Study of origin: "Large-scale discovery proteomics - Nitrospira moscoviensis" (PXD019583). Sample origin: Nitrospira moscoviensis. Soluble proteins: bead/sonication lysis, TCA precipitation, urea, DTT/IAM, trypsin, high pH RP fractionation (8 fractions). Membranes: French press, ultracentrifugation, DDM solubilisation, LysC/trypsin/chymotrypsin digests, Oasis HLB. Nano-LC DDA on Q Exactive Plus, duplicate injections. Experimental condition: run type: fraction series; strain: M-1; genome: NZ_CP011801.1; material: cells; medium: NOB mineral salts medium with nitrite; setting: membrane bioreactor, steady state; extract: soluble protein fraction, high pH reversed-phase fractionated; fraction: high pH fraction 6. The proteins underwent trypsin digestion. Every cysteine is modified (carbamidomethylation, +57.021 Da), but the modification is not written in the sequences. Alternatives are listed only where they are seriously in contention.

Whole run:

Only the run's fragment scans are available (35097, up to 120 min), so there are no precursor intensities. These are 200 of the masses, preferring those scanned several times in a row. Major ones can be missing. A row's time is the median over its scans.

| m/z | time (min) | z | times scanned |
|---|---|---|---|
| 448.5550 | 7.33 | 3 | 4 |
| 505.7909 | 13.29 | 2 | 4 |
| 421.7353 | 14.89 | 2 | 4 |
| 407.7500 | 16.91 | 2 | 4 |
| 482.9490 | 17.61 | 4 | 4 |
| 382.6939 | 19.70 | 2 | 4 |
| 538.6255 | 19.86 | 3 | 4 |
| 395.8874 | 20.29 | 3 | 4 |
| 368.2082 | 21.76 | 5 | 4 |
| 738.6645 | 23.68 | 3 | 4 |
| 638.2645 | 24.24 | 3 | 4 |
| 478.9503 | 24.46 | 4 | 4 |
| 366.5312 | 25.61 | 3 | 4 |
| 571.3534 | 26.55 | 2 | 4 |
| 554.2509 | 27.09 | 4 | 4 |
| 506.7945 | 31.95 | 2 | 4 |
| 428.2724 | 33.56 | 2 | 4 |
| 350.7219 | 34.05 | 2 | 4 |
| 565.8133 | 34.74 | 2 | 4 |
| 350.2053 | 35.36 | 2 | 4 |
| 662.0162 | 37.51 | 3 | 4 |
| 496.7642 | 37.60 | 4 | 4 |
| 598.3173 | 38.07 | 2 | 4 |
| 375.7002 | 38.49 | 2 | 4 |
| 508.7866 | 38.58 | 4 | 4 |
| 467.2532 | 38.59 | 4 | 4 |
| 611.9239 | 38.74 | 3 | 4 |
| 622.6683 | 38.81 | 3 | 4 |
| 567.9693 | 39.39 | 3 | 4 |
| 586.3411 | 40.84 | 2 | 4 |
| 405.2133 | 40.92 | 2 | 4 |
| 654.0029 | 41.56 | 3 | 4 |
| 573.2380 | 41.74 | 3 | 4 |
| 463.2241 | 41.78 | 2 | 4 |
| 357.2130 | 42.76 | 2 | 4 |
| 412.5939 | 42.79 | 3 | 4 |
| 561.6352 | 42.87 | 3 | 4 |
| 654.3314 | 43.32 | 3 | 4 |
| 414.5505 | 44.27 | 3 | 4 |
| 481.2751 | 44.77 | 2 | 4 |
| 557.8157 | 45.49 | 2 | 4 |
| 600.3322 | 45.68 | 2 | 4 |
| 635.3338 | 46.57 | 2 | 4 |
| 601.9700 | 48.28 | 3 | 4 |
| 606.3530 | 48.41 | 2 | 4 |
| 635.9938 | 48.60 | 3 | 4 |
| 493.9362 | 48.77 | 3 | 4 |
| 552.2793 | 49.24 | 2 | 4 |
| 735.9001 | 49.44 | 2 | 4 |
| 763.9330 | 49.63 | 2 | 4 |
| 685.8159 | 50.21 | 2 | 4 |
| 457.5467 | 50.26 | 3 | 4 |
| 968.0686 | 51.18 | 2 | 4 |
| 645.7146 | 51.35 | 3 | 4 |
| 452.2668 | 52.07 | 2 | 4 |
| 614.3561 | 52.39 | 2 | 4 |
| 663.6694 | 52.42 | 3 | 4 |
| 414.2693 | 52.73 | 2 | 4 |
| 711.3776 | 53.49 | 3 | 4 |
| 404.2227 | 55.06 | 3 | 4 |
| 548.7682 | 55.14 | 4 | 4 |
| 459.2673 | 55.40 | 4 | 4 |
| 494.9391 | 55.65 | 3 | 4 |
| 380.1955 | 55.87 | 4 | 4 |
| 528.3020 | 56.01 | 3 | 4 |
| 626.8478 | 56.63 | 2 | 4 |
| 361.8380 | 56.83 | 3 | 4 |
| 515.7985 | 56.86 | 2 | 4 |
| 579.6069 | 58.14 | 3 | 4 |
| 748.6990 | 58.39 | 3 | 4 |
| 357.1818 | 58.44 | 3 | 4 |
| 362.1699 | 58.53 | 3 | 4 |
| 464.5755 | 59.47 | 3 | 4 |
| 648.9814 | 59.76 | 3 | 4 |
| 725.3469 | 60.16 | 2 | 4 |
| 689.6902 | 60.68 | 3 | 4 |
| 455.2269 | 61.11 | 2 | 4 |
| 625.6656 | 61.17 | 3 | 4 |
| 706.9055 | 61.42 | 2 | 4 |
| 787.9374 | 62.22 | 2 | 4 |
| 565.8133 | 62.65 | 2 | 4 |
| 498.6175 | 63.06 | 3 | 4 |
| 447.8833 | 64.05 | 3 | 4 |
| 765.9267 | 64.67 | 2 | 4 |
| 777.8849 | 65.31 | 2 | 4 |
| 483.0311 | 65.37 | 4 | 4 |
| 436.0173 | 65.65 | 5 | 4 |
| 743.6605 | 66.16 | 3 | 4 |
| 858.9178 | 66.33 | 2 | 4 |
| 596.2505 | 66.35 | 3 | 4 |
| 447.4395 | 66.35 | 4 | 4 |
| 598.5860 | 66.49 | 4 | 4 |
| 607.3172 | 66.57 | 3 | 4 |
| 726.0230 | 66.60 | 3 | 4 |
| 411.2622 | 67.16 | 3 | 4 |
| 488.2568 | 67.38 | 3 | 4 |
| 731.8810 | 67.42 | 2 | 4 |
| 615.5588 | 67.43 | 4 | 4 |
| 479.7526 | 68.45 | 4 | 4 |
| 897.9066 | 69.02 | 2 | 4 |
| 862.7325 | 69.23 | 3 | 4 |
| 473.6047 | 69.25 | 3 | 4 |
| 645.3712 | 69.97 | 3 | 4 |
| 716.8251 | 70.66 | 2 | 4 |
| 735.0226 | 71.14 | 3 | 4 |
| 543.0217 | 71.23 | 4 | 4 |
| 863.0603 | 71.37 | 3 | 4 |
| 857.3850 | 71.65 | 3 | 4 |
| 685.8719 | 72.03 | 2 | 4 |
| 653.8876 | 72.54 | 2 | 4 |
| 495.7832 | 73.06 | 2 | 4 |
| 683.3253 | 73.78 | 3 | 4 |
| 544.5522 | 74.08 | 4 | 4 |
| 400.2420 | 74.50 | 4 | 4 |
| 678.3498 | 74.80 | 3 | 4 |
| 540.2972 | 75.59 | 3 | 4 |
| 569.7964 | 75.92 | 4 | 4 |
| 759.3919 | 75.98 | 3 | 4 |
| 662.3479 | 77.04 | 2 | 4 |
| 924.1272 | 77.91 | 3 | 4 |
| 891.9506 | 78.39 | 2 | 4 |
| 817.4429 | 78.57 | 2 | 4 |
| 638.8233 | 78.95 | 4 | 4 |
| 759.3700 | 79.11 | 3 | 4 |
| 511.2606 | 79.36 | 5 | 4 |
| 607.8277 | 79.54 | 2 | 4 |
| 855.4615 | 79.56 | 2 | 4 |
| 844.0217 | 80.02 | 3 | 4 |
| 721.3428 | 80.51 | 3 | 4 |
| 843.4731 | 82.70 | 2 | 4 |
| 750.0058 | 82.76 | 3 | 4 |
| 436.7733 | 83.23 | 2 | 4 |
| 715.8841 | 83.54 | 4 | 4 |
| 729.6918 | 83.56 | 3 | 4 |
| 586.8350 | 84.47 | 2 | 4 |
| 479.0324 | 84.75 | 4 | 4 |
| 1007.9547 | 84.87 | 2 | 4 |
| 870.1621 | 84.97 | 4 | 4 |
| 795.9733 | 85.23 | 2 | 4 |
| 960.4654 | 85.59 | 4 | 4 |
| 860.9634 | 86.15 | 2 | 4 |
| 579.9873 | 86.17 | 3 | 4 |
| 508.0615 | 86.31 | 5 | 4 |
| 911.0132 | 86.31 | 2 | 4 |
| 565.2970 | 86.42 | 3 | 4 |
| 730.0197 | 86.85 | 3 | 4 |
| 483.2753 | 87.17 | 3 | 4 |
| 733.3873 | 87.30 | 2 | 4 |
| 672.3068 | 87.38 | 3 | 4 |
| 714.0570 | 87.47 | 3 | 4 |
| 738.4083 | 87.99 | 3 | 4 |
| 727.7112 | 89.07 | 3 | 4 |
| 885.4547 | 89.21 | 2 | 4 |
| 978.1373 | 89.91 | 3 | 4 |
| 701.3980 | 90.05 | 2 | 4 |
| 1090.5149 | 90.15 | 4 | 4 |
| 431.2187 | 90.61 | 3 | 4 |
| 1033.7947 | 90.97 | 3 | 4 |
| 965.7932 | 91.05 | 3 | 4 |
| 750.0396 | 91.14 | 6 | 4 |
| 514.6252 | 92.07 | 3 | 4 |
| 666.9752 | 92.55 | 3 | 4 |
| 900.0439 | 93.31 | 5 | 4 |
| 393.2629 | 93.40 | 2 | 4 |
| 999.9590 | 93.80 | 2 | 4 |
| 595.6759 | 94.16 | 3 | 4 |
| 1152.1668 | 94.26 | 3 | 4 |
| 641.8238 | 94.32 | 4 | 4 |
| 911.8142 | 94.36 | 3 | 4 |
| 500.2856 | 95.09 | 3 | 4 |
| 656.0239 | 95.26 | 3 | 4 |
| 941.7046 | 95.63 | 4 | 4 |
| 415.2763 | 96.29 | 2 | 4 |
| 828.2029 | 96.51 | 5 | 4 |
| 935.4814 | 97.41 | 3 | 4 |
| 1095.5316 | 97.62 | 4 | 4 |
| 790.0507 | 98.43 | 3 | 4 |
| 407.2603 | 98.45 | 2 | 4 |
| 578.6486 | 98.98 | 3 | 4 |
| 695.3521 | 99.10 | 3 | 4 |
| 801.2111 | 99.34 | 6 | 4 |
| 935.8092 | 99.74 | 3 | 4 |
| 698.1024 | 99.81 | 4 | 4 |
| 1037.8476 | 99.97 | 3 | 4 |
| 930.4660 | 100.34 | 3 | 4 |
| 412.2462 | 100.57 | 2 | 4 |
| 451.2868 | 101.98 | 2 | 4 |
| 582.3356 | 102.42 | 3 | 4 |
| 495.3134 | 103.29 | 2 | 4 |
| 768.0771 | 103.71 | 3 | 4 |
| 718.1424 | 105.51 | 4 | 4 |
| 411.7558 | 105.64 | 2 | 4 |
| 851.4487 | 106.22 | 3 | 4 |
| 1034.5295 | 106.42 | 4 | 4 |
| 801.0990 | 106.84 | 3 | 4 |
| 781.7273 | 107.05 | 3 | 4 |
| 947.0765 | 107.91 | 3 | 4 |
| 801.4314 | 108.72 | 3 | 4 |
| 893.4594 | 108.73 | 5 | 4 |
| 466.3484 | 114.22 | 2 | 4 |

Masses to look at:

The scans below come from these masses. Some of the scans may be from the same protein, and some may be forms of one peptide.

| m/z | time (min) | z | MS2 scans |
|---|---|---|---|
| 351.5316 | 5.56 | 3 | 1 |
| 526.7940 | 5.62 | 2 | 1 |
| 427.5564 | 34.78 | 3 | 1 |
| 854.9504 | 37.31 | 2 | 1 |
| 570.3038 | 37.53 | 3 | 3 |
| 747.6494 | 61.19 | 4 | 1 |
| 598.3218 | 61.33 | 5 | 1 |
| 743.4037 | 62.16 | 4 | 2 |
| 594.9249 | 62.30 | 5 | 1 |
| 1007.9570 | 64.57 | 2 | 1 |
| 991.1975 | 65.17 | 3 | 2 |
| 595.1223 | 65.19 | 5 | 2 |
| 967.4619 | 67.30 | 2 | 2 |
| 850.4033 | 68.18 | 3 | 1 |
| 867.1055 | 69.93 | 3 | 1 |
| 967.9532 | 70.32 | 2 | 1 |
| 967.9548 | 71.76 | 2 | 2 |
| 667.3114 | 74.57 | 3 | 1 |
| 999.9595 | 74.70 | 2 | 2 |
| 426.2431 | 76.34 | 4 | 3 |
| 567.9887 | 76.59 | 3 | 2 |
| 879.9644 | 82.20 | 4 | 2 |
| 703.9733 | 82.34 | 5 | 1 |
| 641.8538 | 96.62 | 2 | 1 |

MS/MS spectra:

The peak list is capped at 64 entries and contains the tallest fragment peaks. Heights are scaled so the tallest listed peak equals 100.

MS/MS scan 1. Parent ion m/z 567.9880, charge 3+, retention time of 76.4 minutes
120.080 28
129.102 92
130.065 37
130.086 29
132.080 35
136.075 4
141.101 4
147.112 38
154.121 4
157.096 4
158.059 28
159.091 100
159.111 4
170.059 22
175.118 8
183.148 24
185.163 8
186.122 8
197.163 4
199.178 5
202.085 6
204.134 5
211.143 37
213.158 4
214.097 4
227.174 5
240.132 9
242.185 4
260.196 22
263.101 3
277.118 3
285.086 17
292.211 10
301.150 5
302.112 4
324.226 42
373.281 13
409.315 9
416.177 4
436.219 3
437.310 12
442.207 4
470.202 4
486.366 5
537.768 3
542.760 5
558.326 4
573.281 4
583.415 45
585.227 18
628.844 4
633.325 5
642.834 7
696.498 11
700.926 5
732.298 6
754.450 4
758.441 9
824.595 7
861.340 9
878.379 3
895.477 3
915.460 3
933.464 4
Fragment matches: 120.080 = Imm-F, 129.102 = y1-H2O, 130.086 = y1-NH3, 147.112 = y1, 159.091 = Imm-W, 183.148 = int LP-CO, 186.122 = int GK, 199.178 = int LL-CO, 211.143 = int LP, 227.174 = int LL, 242.185 = y2-H2O, 260.196 = y2, 263.101 = int DF, 277.118 = int FE, 292.211 = y5 2+, 301.150 = int DGK, 302.112 = b2, 324.226 = int LPL, 373.281 = y3, 416.177 = int DGKD, 437.310 = int LPLL, 470.202 = b4-NH3, 486.366 = y4, 583.415 = y5, 585.227 = b5-NH3, 696.498 = y6, 700.926 = y12 2+, 732.298 = b6-NH3, 758.441 = y13 2+, 824.595 = y7, 861.340 = b7-NH3
Possible sequences:
* WDGKDFEKLPLLIK | 99%

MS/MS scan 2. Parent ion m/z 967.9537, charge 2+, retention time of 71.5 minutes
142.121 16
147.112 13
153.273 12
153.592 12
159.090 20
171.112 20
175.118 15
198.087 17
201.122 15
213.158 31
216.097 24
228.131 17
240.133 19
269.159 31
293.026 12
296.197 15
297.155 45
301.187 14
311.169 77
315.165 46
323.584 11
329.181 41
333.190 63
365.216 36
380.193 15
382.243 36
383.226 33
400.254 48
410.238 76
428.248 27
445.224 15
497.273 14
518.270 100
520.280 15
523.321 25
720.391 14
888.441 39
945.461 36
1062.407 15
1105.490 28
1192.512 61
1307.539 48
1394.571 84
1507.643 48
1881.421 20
Fragment matches: 147.112 = y1, 159.090 = Imm-W, 171.112 = b2, 198.087 = int GGT-H2O, 201.122 = int TV, 213.158 = int VL, 216.097 = int GGT, 228.131 = b3, 301.187 = a4, 311.169 = b4-H2O, 315.165 = int GGTV, 329.181 = b4, 333.190 = y2, 400.254 = a5, 410.238 = b5-H2O, 428.248 = b5, 518.270 = y4, 523.321 = b6-H2O, 888.441 = y7, 945.461 = y8, 1105.490 = y9, 1192.512 = y10, 1307.539 = y11, 1394.571 = y12, 1507.643 = y13
Possible sequences:
* LGGTVLSN(deam)SCGPCIGQWK | 99%

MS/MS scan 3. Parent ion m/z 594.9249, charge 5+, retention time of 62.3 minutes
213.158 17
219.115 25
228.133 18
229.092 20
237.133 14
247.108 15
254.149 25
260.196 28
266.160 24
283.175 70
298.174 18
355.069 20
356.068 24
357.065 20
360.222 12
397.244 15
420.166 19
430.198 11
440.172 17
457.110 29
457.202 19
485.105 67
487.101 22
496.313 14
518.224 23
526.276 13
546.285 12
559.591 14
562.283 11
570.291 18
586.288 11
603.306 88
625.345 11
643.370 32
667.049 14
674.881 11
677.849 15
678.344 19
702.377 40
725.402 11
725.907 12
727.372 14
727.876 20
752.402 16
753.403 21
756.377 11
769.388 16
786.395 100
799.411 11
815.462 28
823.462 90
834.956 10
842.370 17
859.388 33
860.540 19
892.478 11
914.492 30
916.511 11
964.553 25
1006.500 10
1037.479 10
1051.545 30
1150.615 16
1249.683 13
Fragment matches: 254.149 = b3-H2O, 260.196 = y2, 283.175 = int PGK, 298.174 = int PVT, 397.244 = int PVTV, 457.202 = int DLNN, 496.313 = int PVTVV, 518.224 = b5, 526.276 = y9 2+, 625.345 = y11 2+, 643.370 = y18 3+, 667.049 = y19 3+, 674.881 = y12 2+, 725.402 = y13 2+, 725.907 = y13 2+ iso1, 752.402 = b15-H2O 2+, 786.395 = y7, 823.462 = y15 2+, 842.370 = b8-NH3, 859.388 = b8, 914.492 = y8, 964.553 = y18 2+, 1051.545 = y9, 1150.615 = y10, 1249.683 = y11
Possible sequences:
* LSAMDLNNLAPGKPVTVVVHKPNGEEIK | 90%

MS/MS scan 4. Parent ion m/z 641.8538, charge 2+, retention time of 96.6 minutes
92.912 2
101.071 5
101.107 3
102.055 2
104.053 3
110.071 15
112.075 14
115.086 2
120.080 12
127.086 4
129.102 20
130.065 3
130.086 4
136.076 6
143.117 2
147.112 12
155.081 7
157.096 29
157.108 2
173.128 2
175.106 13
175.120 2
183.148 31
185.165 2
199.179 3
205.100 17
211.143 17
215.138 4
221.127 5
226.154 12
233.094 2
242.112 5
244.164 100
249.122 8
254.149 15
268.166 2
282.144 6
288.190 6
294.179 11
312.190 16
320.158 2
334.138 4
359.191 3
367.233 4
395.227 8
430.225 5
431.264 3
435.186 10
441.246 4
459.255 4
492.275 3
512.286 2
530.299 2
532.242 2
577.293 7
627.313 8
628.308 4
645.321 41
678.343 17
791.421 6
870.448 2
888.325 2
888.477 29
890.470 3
Fragment matches: 101.071 = Imm-Q, 101.107 = Imm-K, 120.080 = Imm-F, 129.102 = y1-H2O, 130.086 = y1-NH3, 147.112 = y1, 226.154 = y2-H2O, 244.164 = y2, 254.149 = a3, 282.144 = b3, 294.179 = int PLT-H2O, 312.190 = int PLT, 320.158 = int TFA, 334.138 = int FAD, 359.191 = y3, 367.233 = a4, 395.227 = b4, 430.225 = y4, 435.186 = int TFAD, 459.255 = int PLTF, 492.275 = b5, 577.293 = y5, 645.321 = int PLTFAD, 678.343 = y6, 791.421 = y7, 888.477 = y8
Possible sequences:
* (pyro)-QGILPLTFADPK | 99%

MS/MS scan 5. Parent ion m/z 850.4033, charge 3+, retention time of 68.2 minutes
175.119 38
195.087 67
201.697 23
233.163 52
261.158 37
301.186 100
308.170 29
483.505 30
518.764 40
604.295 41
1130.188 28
Fragment matches: 195.087 = b2, 233.163 = int FL-CO, 261.158 = int FL, 301.186 = y3, 308.170 = b3, 604.295 = y6
Possible sequences:
* GHLDKISDNMFLGANNAFSSEPGK | 60%
* another sequence or form | 40%

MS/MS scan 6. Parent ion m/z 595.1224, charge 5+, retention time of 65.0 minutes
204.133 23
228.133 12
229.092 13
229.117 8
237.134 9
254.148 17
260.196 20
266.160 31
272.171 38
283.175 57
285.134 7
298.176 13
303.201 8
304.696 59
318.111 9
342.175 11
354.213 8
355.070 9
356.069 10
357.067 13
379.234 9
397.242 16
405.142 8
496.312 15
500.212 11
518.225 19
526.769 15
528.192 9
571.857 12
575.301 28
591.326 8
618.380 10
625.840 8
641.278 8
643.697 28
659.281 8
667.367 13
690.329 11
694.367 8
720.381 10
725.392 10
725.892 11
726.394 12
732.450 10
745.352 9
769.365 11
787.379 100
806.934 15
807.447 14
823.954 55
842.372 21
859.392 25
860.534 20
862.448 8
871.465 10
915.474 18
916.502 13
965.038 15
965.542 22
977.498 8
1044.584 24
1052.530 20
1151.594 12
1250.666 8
Compared with scan 3, the neutral mass is about 0.99 Da heavier. Shared peaks include that scan's b5, b8 and y2. Moved by the same mass, divided by the ion's charge: that scan's y7 to 787.379, y8 to 915.474, y9 to 1052.530, y9 2+ to 526.769, y10 to 1151.594.
Fragment matches: 228.133 = int LN, 229.092 = int NN, 229.117 = int DL, 237.134 = int VH, 254.148 = b3-H2O, 260.196 = y2, 266.160 = int HK, 283.175 = int PGK, 298.176 = int PVT, 318.111 = int AMD, 342.175 = int LNN, 354.213 = int APGK, 397.242 = int PVTV, 405.142 = int SAMD, 496.312 = int PVTVV, 500.212 = b5-H2O, 518.225 = b5, 526.769 = y9 2+, 528.192 = int PN(deam)GEE, 575.301 = y5, 625.840 = y11 2+, 641.278 = int PN(deam)GEEI, 643.697 = y18 3+, 667.367 = y19 3+, 690.329 = y6, 725.892 = y13 2+, 726.394 = y13 2+ iso1, 745.352 = b7, 769.365 = y7-H2O, 787.379 = y7, 823.954 = y15 2+, 842.372 = b8-NH3, 859.392 = b8, 915.474 = y8, 965.038 = y18 2+, 965.542 = y18 2+ iso1, 1052.530 = y9, 1151.594 = y10, 1250.666 = y11
Possible sequences:
* LSAMDLNNLAPGKPVTVVVHKPN(deam)GEEIK | 99%

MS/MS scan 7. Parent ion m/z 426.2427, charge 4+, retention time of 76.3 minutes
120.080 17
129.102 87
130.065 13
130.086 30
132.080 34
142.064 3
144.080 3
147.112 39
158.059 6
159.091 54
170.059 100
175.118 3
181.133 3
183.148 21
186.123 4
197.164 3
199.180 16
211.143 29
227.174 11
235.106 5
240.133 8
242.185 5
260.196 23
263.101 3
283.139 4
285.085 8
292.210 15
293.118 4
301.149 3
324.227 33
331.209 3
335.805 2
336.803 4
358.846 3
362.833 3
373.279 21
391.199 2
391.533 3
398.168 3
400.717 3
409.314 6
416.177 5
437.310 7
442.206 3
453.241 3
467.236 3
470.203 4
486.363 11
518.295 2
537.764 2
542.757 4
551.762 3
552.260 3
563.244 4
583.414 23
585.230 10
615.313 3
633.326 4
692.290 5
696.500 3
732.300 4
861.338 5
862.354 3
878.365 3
Same neutral mass as scan 1, in a different charge state and at about the same time. Recurring here: that scan's y1, y2, y3, y4, y5, y5 2+ and y6.
Fragment matches: 120.080 = Imm-F, 129.102 = y1-H2O, 130.086 = y1-NH3, 147.112 = y1, 159.091 = Imm-W, 242.185 = y2-H2O, 260.196 = y2, 292.210 = y5 2+, 293.118 = b5-NH3 2+, 301.149 = int DGK, 324.227 = int LPL, 373.279 = y3, 391.199 = int KDF, 416.177 = int DGKD, 437.310 = int LPLL, 470.203 = b4-NH3, 486.363 = y4, 518.295 = int FEKL, 551.762 = b9-NH3 2+, 552.260 = b9-NH3 2+ iso1, 583.414 = y5, 585.230 = b5-NH3, 696.500 = y6, 732.300 = b6-NH3, 861.338 = b7-NH3, 878.365 = b7
Possible sequences:
* WDGKDFEKLPLLIK | 99%

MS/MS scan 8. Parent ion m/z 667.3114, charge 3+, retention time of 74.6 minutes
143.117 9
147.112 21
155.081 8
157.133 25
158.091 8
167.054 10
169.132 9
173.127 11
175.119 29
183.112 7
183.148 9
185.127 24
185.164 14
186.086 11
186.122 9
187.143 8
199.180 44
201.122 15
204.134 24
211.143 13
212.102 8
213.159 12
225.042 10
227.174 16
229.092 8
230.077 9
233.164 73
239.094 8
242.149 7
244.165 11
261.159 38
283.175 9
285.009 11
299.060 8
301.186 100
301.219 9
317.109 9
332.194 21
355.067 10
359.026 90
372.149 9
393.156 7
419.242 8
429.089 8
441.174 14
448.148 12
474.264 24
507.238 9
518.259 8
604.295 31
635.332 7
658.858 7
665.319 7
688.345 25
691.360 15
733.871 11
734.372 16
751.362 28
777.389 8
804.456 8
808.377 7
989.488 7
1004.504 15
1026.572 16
Fragment matches: 147.112 = y1, 173.127 = a2, 183.112 = b2-H2O, 186.122 = y2-H2O, 201.122 = b2, 204.134 = y2, 242.149 = int LGA, 283.175 = y3-H2O, 301.186 = y3, 317.109 = int SDN, 393.156 = int NMF, 448.148 = int SDNM, 604.295 = y6, 751.362 = y7
Possible sequences:
* ISDNMFLGANNAFSSEPGK via the M+1 peak | 90%

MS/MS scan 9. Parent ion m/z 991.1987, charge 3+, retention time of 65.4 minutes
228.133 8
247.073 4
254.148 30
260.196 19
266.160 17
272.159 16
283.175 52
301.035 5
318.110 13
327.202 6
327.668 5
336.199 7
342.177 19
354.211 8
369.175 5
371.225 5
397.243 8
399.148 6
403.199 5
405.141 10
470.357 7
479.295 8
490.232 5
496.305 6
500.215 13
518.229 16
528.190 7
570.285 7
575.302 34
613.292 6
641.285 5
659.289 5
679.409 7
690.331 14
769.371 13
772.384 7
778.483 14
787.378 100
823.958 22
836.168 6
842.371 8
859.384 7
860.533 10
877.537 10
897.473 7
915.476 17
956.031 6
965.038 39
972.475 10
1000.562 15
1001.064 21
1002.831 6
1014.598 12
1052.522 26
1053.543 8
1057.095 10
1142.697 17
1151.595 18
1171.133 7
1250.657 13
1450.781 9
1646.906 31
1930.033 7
Same neutral mass as scan 6, at another charge and at about the same time. Recurring here: that scan's y6, y7, y8, y9, y10, y11, y15 2+ and y18 2+.
Fragment matches: 228.133 = int LN, 247.073 = int MD, 254.148 = b3-H2O, 260.196 = y2, 266.160 = int HK, 272.159 = b3, 283.175 = int PGK, 318.110 = int AMD, 336.199 = int VVH, 342.177 = int LNN, 354.211 = int APGK, 371.225 = y3-H2O, 397.243 = int PVTV, 399.148 = int PN(deam)GE, 403.199 = b4, 405.141 = int SAMD, 479.295 = int PGKPV, 490.232 = a5, 500.215 = b5-H2O, 518.229 = b5, 528.190 = int PN(deam)GEE, 575.302 = y5, 613.292 = b6-H2O, 690.331 = y6, 769.371 = y7-H2O, 787.378 = y7, 823.958 = y15 2+, 842.371 = b8-NH3, 859.384 = b8, 897.473 = y8-H2O, 915.476 = y8, 956.031 = y18-H2O 2+, 965.038 = y18 2+, 972.475 = b9, 1000.562 = y19 2+, 1001.064 = y19 2+ iso1, 1052.522 = y9, 1057.095 = y20 2+, 1151.595 = y10, 1171.133 = y22 2+, 1250.657 = y11, 1450.781 = y13, 1646.906 = y15
Possible sequences:
* LSAMDLNNLAPGKPVTVVVHKPN(deam)GEEIK | 98%

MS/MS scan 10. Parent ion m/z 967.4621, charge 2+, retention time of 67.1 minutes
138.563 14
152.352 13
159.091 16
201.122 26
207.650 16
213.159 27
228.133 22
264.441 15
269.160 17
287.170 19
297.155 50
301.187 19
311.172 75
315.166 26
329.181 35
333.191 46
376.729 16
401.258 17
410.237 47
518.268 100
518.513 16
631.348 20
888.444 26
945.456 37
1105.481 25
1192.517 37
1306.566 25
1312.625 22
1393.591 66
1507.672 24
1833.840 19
Relative to scan 2, this peptide measures about 0.98 Da lighter. Recurring here: that scan's b3, b4, y2, y4, y7, y8, y9 and y10. Shifted by that mass: that scan's y11 to 1306.566, y12 to 1393.591.
Fragment matches: 159.091 = Imm-W, 201.122 = int TV, 213.159 = int VL, 228.133 = b3, 297.155 = int LSN-H2O, 301.187 = a4, 311.172 = b4-H2O, 315.166 = int LSN, 329.181 = b4, 333.191 = y2, 410.237 = b5-H2O, 518.268 = y4, 631.348 = y5, 888.444 = y7, 945.456 = y8, 1105.481 = y9, 1192.517 = y10, 1306.566 = y11, 1393.591 = y12
Possible sequences:
* LGGTVLSNSCGPCIGQWK | 99%

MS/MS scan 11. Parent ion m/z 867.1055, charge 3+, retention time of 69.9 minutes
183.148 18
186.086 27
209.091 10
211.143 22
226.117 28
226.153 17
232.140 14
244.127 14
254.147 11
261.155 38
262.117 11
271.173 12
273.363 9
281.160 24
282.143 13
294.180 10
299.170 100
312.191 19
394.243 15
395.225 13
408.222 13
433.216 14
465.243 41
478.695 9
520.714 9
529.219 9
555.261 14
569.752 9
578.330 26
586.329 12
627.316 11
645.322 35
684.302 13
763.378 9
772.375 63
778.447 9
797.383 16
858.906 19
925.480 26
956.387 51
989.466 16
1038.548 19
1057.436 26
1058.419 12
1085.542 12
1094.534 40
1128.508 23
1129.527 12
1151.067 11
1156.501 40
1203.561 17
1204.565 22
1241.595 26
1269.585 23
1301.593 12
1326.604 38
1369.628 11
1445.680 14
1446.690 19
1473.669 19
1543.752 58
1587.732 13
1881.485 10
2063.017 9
Fragment matches: 183.148 = int LP-CO, 186.086 = b2, 211.143 = int LP, 226.153 = int PK, 244.127 = int KD, 271.173 = a3, 281.160 = b3-H2O, 282.143 = b3-NH3, 294.180 = int PLT-H2O, 299.170 = b3, 312.191 = int PLT, 394.243 = b4-H2O, 395.225 = b4-NH3, 555.261 = y4, 645.322 = int PLTFAD, 684.302 = y5, 772.375 = y12 2+, 797.383 = y6, 925.480 = y7, 989.466 = y16 2+, 1038.548 = b10-H2O, 1094.534 = y18 2+, 1151.067 = y19 2+, 1203.561 = y9, 1204.565 = y9 iso1, 1446.690 = y11, 1543.752 = y12
Possible sequences:
* QGILPLTFADPKDYDKIEQHDR | 99%
Probable co-eluting peptide: RFEMYNDTVLGFNK, 2+, precursor 867.42. Ions: 261.155 = y2, 408.222 = y3, 433.216 = b3, 465.243 = y4, 578.330 = y5, 778.447 = y7, 956.387 = b7, 1057.436 = b8, 1156.501 = b9, 1269.585 = b10, 1326.604 = b11, 1473.669 = b12

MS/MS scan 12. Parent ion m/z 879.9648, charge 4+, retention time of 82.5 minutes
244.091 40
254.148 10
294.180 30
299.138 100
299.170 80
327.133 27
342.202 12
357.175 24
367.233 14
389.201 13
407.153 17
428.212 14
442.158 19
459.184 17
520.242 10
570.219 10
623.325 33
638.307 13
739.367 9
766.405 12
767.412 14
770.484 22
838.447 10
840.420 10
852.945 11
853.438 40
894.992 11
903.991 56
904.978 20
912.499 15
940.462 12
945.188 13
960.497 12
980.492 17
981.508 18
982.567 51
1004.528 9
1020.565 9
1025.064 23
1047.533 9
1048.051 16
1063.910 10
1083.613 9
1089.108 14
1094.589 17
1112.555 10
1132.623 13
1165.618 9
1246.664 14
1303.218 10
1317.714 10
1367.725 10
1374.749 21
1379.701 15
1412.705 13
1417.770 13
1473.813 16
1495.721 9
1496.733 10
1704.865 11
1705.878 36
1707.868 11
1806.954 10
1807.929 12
Fragment matches: 254.148 = int VGP, 299.138 = a2, 327.133 = b2, 342.202 = int IVE, 357.175 = int DQI, 407.153 = int YDQ, 442.158 = b3, 520.242 = int YDQI, 570.219 = b4, 770.484 = y7, 894.992 = y17-H2O 2+, 903.991 = y17 2+, 945.188 = y26 3+, 982.567 = y9, 1025.064 = y19 2+, 1063.910 = y29 3+, 1083.613 = y10, 1089.108 = y20 2+, 1132.623 = y21 2+, 1246.664 = y23 2+, 1303.218 = y24 2+, 1317.714 = y12, 1367.725 = y25 2+, 1374.749 = y13, 1473.813 = y14
Possible sequences:
* YYDQIVEIDLSKLEPHVVGPHTPDLARPVSK via the M+1 peak | 99%

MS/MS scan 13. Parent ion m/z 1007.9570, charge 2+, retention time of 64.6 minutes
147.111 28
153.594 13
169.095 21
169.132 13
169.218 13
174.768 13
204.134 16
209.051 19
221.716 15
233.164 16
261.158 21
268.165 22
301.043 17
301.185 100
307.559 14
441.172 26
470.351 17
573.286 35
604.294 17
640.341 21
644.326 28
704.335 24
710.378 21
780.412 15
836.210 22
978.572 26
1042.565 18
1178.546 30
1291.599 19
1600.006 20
Fragment matches: 147.111 = y1, 204.134 = y2, 301.185 = y3, 604.294 = y6, 1178.546 = y12
Possible sequences:
* ISDNM(ox)FLGANNAFSSEPGK | 90%

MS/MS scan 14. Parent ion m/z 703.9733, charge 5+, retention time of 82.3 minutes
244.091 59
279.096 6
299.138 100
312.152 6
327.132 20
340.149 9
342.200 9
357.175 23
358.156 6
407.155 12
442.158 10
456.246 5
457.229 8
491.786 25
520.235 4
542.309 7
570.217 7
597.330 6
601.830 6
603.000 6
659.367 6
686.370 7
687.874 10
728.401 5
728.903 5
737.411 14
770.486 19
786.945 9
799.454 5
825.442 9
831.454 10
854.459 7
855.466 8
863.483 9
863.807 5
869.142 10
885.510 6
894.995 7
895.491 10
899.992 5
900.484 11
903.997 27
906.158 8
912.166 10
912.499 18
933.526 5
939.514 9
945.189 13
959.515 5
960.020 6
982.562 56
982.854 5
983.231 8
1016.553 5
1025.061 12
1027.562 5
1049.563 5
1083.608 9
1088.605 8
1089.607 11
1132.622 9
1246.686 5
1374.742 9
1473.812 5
Fragment matches: 244.091 = int DQ, 279.096 = int YD, 299.138 = a2, 327.132 = b2, 340.149 = int EID-H2O, 342.200 = int IVE, 357.175 = int DQI, 358.156 = int EID, 407.155 = int YDQ, 442.158 = b3, 456.246 = int DQIV, 457.229 = int VEID, 491.786 = y9 2+, 520.235 = int YDQI, 542.309 = y10 2+, 570.217 = b4, 601.830 = y11-H2O 2+, 603.000 = y17 3+, 659.367 = y12 2+, 687.874 = y13 2+, 728.401 = y14-H2O 2+, 728.903 = y14-NH3 2+, 737.411 = y14 2+, 770.486 = y7, 786.945 = y15 2+, 831.454 = y23 3+, 855.466 = y16 2+, 869.142 = y24 3+, 885.510 = y8, 894.995 = y17-H2O 2+, 895.491 = y17-NH3 2+, 903.997 = y17 2+, 912.166 = y25 3+, 912.499 = y25 3+ iso1, 945.189 = y26 3+, 959.515 = y18-H2O 2+, 960.020 = y18-H2O 2+ iso1, 982.562 = y9, 1016.553 = y19-NH3 2+, 1025.061 = y19 2+, 1083.608 = y10, 1132.622 = y21 2+, 1246.686 = y23 2+, 1374.742 = y13, 1473.812 = y14
Possible sequences:
* YYDQIVEIDLSKLEPHVVGPHTPDLARPVSK | 99%

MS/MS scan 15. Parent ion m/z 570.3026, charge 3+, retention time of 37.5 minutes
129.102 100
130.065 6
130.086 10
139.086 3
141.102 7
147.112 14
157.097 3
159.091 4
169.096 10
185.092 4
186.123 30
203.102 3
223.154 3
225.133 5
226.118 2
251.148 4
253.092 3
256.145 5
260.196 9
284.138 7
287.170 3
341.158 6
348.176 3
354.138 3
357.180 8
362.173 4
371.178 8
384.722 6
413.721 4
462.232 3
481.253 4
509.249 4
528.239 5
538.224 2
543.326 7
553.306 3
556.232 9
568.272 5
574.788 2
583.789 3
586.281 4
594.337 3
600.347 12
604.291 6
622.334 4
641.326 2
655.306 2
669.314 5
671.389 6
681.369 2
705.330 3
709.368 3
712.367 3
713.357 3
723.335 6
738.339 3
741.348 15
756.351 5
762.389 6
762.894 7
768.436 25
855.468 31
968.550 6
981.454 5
Fragment matches: 129.102 = y1-H2O, 130.086 = y1-NH3, 147.112 = y1, 157.097 = int SP-CO, 159.091 = Imm-W, 169.096 = b2-NH3, 185.092 = int SP, 186.123 = b2, 203.102 = int TT, 223.154 = int HI-CO, 226.118 = int PAG, 251.148 = int HI, 253.092 = int DH, 256.145 = int PW-CO, 260.196 = y2, 284.138 = int PW, 287.170 = b3, 341.158 = int GPW, 354.138 = int TDH, 362.173 = b7-H2O 2+, 371.178 = b7 2+, 384.722 = y7 2+, 462.232 = b9-H2O 2+, 509.249 = int PAGPW, 543.326 = y4, 553.306 = y10 2+, 574.788 = b12-H2O 2+, 583.789 = b12 2+, 586.281 = b6-H2O, 600.347 = y5, 604.291 = b6, 622.334 = int PAGPWL, 671.389 = y6, 713.357 = a7, 723.335 = b7-H2O, 741.348 = b7, 762.389 = y14 2+, 762.894 = y14 2+ iso1, 768.436 = y7, 855.468 = y8, 968.550 = y9
Possible sequences:
* GKTTTDHISPAGPWLK | 99%

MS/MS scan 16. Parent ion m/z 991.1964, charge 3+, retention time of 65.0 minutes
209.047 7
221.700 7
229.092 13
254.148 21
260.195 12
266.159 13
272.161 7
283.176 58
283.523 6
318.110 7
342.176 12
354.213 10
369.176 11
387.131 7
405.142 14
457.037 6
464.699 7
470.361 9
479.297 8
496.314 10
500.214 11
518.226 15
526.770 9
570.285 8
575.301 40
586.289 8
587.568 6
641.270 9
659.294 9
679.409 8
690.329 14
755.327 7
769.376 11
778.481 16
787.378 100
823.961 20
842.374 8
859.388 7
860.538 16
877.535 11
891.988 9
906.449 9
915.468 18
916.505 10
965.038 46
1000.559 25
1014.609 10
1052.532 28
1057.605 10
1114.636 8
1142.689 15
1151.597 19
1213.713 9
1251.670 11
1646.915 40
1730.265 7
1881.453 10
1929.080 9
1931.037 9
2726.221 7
The same precursor as scan 9 and at about the same time. Shared peaks include that scan's y7, y8, y9, y10, y15, y15 2+, y18 2+ and y19 2+.
Fragment matches: 229.092 = int NN, 254.148 = b3-H2O, 260.195 = y2, 266.159 = int HK, 272.161 = b3, 283.176 = int PGK, 318.110 = int AMD, 342.176 = int LNN, 354.213 = int APGK, 405.142 = int SAMD, 479.297 = int PGKPV, 496.314 = int PVTVV, 500.214 = b5-H2O, 518.226 = b5, 526.770 = y9 2+, 575.301 = y5, 641.270 = int PN(deam)GEEI, 690.329 = y6, 769.376 = y7-H2O, 787.378 = y7, 823.961 = y15 2+, 842.374 = b8-NH3, 859.388 = b8, 915.468 = y8, 916.505 = y17 2+, 965.038 = y18 2+, 1000.559 = y19 2+, 1052.532 = y9, 1151.597 = y10, 1646.915 = y15, 1929.080 = y18
Possible sequences:
* LSAMDLNNLAPGKPVTVVVHKPN(deam)GEEIK | 99%

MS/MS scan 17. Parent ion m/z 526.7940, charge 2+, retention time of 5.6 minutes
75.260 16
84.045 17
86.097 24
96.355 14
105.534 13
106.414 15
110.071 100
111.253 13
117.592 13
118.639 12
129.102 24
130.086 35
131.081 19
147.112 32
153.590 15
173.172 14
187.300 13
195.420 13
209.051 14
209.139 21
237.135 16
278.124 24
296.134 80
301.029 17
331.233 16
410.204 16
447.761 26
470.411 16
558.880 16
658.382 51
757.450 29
Fragment matches: 84.045 = Imm-Q-NH3, 86.097 = Imm-L/I, 110.071 = Imm-H, 129.102 = y1-H2O, 130.086 = y1-NH3, 131.081 = a2, 147.112 = y1, 209.139 = int HV-CO, 237.135 = int HV, 278.124 = b3-H2O, 296.134 = b3, 331.233 = y3, 447.761 = y8 2+, 658.382 = y6, 757.450 = y7
Possible sequences:
* SAHVAQQALK | 99%

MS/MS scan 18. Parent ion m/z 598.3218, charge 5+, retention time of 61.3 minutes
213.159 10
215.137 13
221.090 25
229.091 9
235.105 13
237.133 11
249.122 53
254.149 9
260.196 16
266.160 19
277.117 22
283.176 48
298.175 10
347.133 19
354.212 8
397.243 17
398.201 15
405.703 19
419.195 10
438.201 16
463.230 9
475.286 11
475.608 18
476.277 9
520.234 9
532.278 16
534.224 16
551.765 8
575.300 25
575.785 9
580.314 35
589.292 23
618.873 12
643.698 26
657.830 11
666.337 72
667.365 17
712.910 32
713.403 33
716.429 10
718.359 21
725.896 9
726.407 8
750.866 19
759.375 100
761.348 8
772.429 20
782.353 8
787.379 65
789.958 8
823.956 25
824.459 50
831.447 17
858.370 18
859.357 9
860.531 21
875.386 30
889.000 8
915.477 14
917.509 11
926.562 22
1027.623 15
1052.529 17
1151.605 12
Compared with scan 6, this peptide measures about 16.00 Da heavier. Recurring here: scan 6's y5, y7, y8, y9, y10, y13 2+, y15 2+ and y18 3+. Moved by the same mass: scan 6's b5 to 534.224, b7 to 761.348, b8 to 875.386.
Fragment matches: 254.149 = b3-H2O, 260.196 = y2, 283.176 = int PGK, 298.175 = int PVT, 354.212 = int APGK, 397.243 = int PVTV, 398.201 = int KPN(deam)G, 419.195 = b4, 534.224 = b5, 575.300 = y5, 643.698 = y18 3+, 725.896 = y13 2+, 761.348 = b7, 787.379 = y7, 823.956 = y15 2+, 858.370 = b8-NH3, 875.386 = b8, 915.477 = y8, 1052.529 = y9, 1151.605 = y10
Possible sequences:
* LSAM(ox)DLNNLAPGKPVTVVVHKPN(deam)GEEIK | 98%

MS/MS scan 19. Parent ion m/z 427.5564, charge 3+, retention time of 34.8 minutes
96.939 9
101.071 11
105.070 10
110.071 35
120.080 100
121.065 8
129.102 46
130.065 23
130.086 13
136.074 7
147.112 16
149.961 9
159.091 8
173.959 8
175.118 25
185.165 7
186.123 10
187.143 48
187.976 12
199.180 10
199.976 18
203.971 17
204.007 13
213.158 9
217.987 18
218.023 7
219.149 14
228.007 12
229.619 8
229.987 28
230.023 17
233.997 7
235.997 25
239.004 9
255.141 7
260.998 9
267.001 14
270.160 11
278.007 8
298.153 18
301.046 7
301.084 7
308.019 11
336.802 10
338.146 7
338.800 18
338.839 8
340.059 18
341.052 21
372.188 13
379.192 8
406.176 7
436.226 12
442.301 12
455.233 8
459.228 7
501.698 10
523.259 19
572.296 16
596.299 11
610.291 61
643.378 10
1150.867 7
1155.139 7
Fragment matches: 120.080 = b3-H2O 2+, 175.118 = y1, 186.123 = b2, 372.188 = b4, 436.226 = y3, 459.228 = b5, 523.259 = y4, 572.296 = b6, 610.291 = y5
Possible sequences:
* GKADSIVSSFNR | 99%

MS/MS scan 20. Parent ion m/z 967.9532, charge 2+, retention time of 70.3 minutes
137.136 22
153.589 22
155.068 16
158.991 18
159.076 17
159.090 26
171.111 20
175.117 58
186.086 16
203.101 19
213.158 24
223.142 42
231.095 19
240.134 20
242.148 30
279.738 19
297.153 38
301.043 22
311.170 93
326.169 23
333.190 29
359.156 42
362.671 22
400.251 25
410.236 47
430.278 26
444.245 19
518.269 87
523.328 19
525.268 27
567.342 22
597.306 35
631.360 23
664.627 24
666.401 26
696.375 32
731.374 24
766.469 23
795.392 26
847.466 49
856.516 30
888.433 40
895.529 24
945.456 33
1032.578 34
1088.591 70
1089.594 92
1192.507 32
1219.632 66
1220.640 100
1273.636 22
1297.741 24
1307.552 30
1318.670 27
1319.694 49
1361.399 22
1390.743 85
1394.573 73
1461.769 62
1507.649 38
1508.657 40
Same precursor as scan 2. Shared peaks include that scan's y2, y4, y7, y8, y10, y11, y12 and y13.
Fragment matches: 159.090 = Imm-W, 171.111 = b2, 311.170 = b4-H2O, 333.190 = y2, 410.236 = b5-H2O, 518.269 = y4, 888.433 = y7, 945.456 = y8, 1192.507 = y10, 1307.552 = y11, 1394.573 = y12, 1507.649 = y13, 1508.657 = y13 iso1
Possible sequences:
* LGGTVLSN(deam)SCGPCIGQWK | 99%

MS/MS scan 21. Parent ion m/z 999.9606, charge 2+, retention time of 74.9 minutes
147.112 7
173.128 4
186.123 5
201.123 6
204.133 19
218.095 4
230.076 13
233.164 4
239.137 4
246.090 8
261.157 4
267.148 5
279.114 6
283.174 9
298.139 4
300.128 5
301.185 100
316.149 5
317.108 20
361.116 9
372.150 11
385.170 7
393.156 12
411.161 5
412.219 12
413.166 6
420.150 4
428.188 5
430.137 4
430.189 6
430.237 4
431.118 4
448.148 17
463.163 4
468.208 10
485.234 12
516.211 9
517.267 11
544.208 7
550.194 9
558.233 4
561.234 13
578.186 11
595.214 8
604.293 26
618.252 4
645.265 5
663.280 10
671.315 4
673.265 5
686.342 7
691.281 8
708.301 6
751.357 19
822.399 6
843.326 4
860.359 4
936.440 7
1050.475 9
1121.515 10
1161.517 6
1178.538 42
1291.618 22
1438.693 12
Relative to scan 13, this peptide measures about 15.99 Da lighter. The peaks in common include scan 13's y1, y2, y3, y6 and y12.
Fragment matches: 147.112 = y1, 173.128 = a2, 186.123 = y2-H2O, 201.123 = b2, 204.133 = y2, 218.095 = int NM-CO, 230.076 = int DN, 233.164 = int FL-CO, 246.090 = int NM, 261.157 = int FL, 279.114 = int MF, 283.174 = y3-H2O, 298.139 = b3-H2O, 300.128 = int ANN, 301.185 = y3, 316.149 = b3, 317.108 = int SDN, 361.116 = int DNM, 393.156 = int NMF, 412.219 = y4-H2O, 413.166 = b4-NH3, 430.189 = b4, 430.237 = y4, 448.148 = int SDNM, 517.267 = y5, 544.208 = b5-NH3, 561.234 = b5, 604.293 = y6, 691.281 = b6-NH3, 708.301 = b6, 751.357 = y7, 822.399 = y8, 936.440 = y9, 1050.475 = y10, 1121.515 = y11, 1161.517 = y12-NH3, 1178.538 = y12, 1291.618 = y13, 1438.693 = y14
Possible sequences:
* ISDNMFLGANNAFSSEPGK | 99%

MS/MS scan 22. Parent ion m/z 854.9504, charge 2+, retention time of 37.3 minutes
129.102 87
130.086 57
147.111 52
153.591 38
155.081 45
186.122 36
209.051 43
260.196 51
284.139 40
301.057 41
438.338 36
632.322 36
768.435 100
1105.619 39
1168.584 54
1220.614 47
The same neutral mass as scan 15, at another charge and at about the same time. Recurring here: that scan's b2, y1, y2 and y7.
Fragment matches: 129.102 = y1-H2O, 130.086 = y1-NH3, 147.111 = y1, 155.081 = int GP, 186.122 = b2, 260.196 = y2, 284.139 = int PW, 632.322 = b13 2+, 768.435 = y7, 1105.619 = y10
Possible sequences:
* GKTTTDHISPAGPWLK | 90%

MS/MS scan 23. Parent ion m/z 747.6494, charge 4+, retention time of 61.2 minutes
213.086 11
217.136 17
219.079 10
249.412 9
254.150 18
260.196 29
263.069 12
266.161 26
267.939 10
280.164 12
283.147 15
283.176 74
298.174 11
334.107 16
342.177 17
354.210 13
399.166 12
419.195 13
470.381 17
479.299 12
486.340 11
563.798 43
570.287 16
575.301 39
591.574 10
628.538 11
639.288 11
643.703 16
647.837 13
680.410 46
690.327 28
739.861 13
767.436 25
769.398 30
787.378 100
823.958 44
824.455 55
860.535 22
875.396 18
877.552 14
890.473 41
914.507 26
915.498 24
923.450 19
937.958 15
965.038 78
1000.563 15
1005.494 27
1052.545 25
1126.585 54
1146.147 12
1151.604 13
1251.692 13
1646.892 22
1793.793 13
The same neutral mass as scan 18, in a different charge state and at about the same time. Shared peaks include scan 18's b8, y2, y5, y7, y9, y10, y15 2+ and y18 3+.
Fragment matches: 254.150 = b3-H2O, 260.196 = y2, 280.164 = int PVT-H2O, 283.176 = int PGK, 298.174 = int PVT, 334.107 = int AM(ox)D, 342.177 = int LNN, 354.210 = int APGK, 419.195 = b4, 479.299 = int PGKPV, 575.301 = y5, 643.703 = y18 3+, 690.327 = y6, 769.398 = b15 2+, 787.378 = y7, 823.958 = y15 2+, 824.455 = y15 2+ iso1, 875.396 = b8, 965.038 = y18 2+, 1000.563 = y19 2+, 1052.545 = y9, 1151.604 = y10, 1646.892 = y15
Possible sequences:
* LSAM(ox)DLNNLAPGKPVTVVVHKPN(deam)GEEIK | 90%

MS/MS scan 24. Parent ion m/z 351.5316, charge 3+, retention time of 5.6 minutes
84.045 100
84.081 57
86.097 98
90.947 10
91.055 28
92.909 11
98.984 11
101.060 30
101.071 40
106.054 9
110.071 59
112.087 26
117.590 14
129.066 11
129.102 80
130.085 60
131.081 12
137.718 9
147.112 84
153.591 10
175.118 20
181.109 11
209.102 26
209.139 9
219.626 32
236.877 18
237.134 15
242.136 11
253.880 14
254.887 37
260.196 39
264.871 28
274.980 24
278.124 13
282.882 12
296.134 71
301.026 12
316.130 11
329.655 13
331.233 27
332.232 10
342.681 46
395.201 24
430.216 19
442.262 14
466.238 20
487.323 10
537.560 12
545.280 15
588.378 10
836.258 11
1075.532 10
Same neutral mass as scan 17, in a different charge state and at about the same time. The peaks in common include that scan's b3, y1 and y3.
Fragment matches: 84.045 = Imm-Q-NH3, 84.081 = Imm-K-NH3, 86.097 = Imm-L/I, 101.071 = Imm-Q, 110.071 = Imm-H, 129.102 = y1-H2O, 130.085 = y1-NH3, 131.081 = a2, 147.112 = y1, 260.196 = y2, 278.124 = b3-H2O, 296.134 = b3, 331.233 = y3, 395.201 = b4, 442.262 = y4-NH3, 466.238 = b5
Possible sequences:
* SAHVAQQALK | 99%

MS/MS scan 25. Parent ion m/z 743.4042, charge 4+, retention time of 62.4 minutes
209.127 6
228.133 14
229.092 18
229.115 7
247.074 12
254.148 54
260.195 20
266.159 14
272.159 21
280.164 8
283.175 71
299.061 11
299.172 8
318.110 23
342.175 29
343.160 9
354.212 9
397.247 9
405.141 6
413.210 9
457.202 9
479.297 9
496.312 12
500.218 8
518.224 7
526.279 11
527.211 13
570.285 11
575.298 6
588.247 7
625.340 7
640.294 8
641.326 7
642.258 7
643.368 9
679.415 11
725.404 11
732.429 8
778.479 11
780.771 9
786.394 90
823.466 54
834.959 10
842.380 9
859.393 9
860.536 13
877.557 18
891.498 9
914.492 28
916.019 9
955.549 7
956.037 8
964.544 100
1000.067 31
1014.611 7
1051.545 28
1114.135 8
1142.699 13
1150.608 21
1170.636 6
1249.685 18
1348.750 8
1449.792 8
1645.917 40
Same neutral mass as scan 3, in a different charge state and at about the same time. Shared peaks include scan 3's y9 2+, y10, y11, y11 2+, y13 2+, y15 2+, y18 2+ and y18 3+.
Fragment matches: 228.133 = int LN, 229.092 = int NN, 229.115 = int DL, 247.074 = int MD, 254.148 = b3-H2O, 260.195 = y2, 266.159 = int HK, 272.159 = b3, 283.175 = int PGK, 299.172 = int NLA, 318.110 = int AMD, 342.175 = int LNN, 343.160 = int DLN, 354.212 = int APGK, 405.141 = int SAMD, 413.210 = int NNLA, 457.202 = int DLNN, 479.297 = int PGKPV, 496.312 = int PVTVV, 500.218 = b5-H2O, 518.224 = b5, 526.279 = y9 2+, 575.298 = y5, 625.340 = y11 2+, 640.294 = int PNGEEI, 643.368 = y18 3+, 725.404 = y13 2+, 780.771 = y22 3+, 786.394 = y7, 823.466 = y15 2+, 859.393 = b8, 914.492 = y8, 916.019 = y17 2+, 955.549 = y18-H2O 2+, 956.037 = y18-NH3 2+, 964.544 = y18 2+, 1000.067 = y19 2+, 1051.545 = y9, 1150.608 = y10, 1170.636 = y22 2+, 1249.685 = y11, 1348.750 = y12, 1449.792 = y13, 1645.917 = y15
Possible sequences:
* LSAMDLNNLAPGKPVTVVVHKPNGEEIK | 99%

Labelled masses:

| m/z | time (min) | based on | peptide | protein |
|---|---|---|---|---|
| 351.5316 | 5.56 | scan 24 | SAHVAQQALK | acnA |
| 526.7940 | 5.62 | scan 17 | SAHVAQQALK | acnA |
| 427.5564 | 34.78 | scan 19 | GKADSIVSSFNR | acnA |
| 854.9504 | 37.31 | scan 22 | GKTTTDHISPAGPWLK | acnA |
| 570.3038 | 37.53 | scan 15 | GKTTTDHISPAGPWLK | acnA |
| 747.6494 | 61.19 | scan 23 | LSAM(ox)DLNNLAPGKPVTVVVHKPN(deam)GEEIK | acnA |
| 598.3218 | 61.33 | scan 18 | LSAM(ox)DLNNLAPGKPVTVVVHKPN(deam)GEEIK | acnA |
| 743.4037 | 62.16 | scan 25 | LSAMDLNNLAPGKPVTVVVHKPNGEEIK | acnA |
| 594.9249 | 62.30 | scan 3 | LSAMDLNNLAPGKPVTVVVHKPNGEEIK | acnA |
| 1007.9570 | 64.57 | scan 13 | ISDNM(ox)FLGANNAFSSEPGK | acnA |
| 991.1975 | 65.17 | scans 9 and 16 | LSAMDLNNLAPGKPVTVVVHKPN(deam)GEEIK | acnA |
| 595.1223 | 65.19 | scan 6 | LSAMDLNNLAPGKPVTVVVHKPN(deam)GEEIK | acnA |
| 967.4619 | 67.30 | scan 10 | LGGTVLSNSCGPCIGQWK | acnA |
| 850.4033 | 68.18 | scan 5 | GHLDKISDNMFLGANNAFSSEPGK (uncertain) | acnA, if the peptide is right |
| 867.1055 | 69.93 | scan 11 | QGILPLTFADPKDYDKIEQHDR | acnA |
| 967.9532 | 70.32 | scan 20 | LGGTVLSN(deam)SCGPCIGQWK | acnA |
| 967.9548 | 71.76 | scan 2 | LGGTVLSN(deam)SCGPCIGQWK | acnA |
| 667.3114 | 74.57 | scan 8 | ISDNMFLGANNAFSSEPGK via the M+1 peak | acnA |
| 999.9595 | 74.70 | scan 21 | ISDNMFLGANNAFSSEPGK | acnA |
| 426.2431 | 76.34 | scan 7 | WDGKDFEKLPLLIK | acnA |
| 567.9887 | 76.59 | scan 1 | WDGKDFEKLPLLIK | acnA |
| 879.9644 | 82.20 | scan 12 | YYDQIVEIDLSKLEPHVVGPHTPDLARPVSK via the M+1 peak | acnA |
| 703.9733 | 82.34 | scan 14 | YYDQIVEIDLSKLEPHVVGPHTPDLARPVSK | acnA |
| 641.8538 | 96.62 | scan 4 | (pyro)-QGILPLTFADPK | acnA |

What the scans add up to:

- Scans 1, 2, 3, 4, 6, 7, 8, 9, 10, 11, 12, 13, 14, 15, 16, 17, 18, 19, 20, 21, 22, 23, 24 and 25: 10 peptides of Aconitate hydratase A (acnA, A0A0K2G845). These scans cover residues 304-334, 367-376, 410-427, 434-445, 545-558, 561-576, 584-602 and 674-723 of its 748 residues. Scan 5 may belong here too.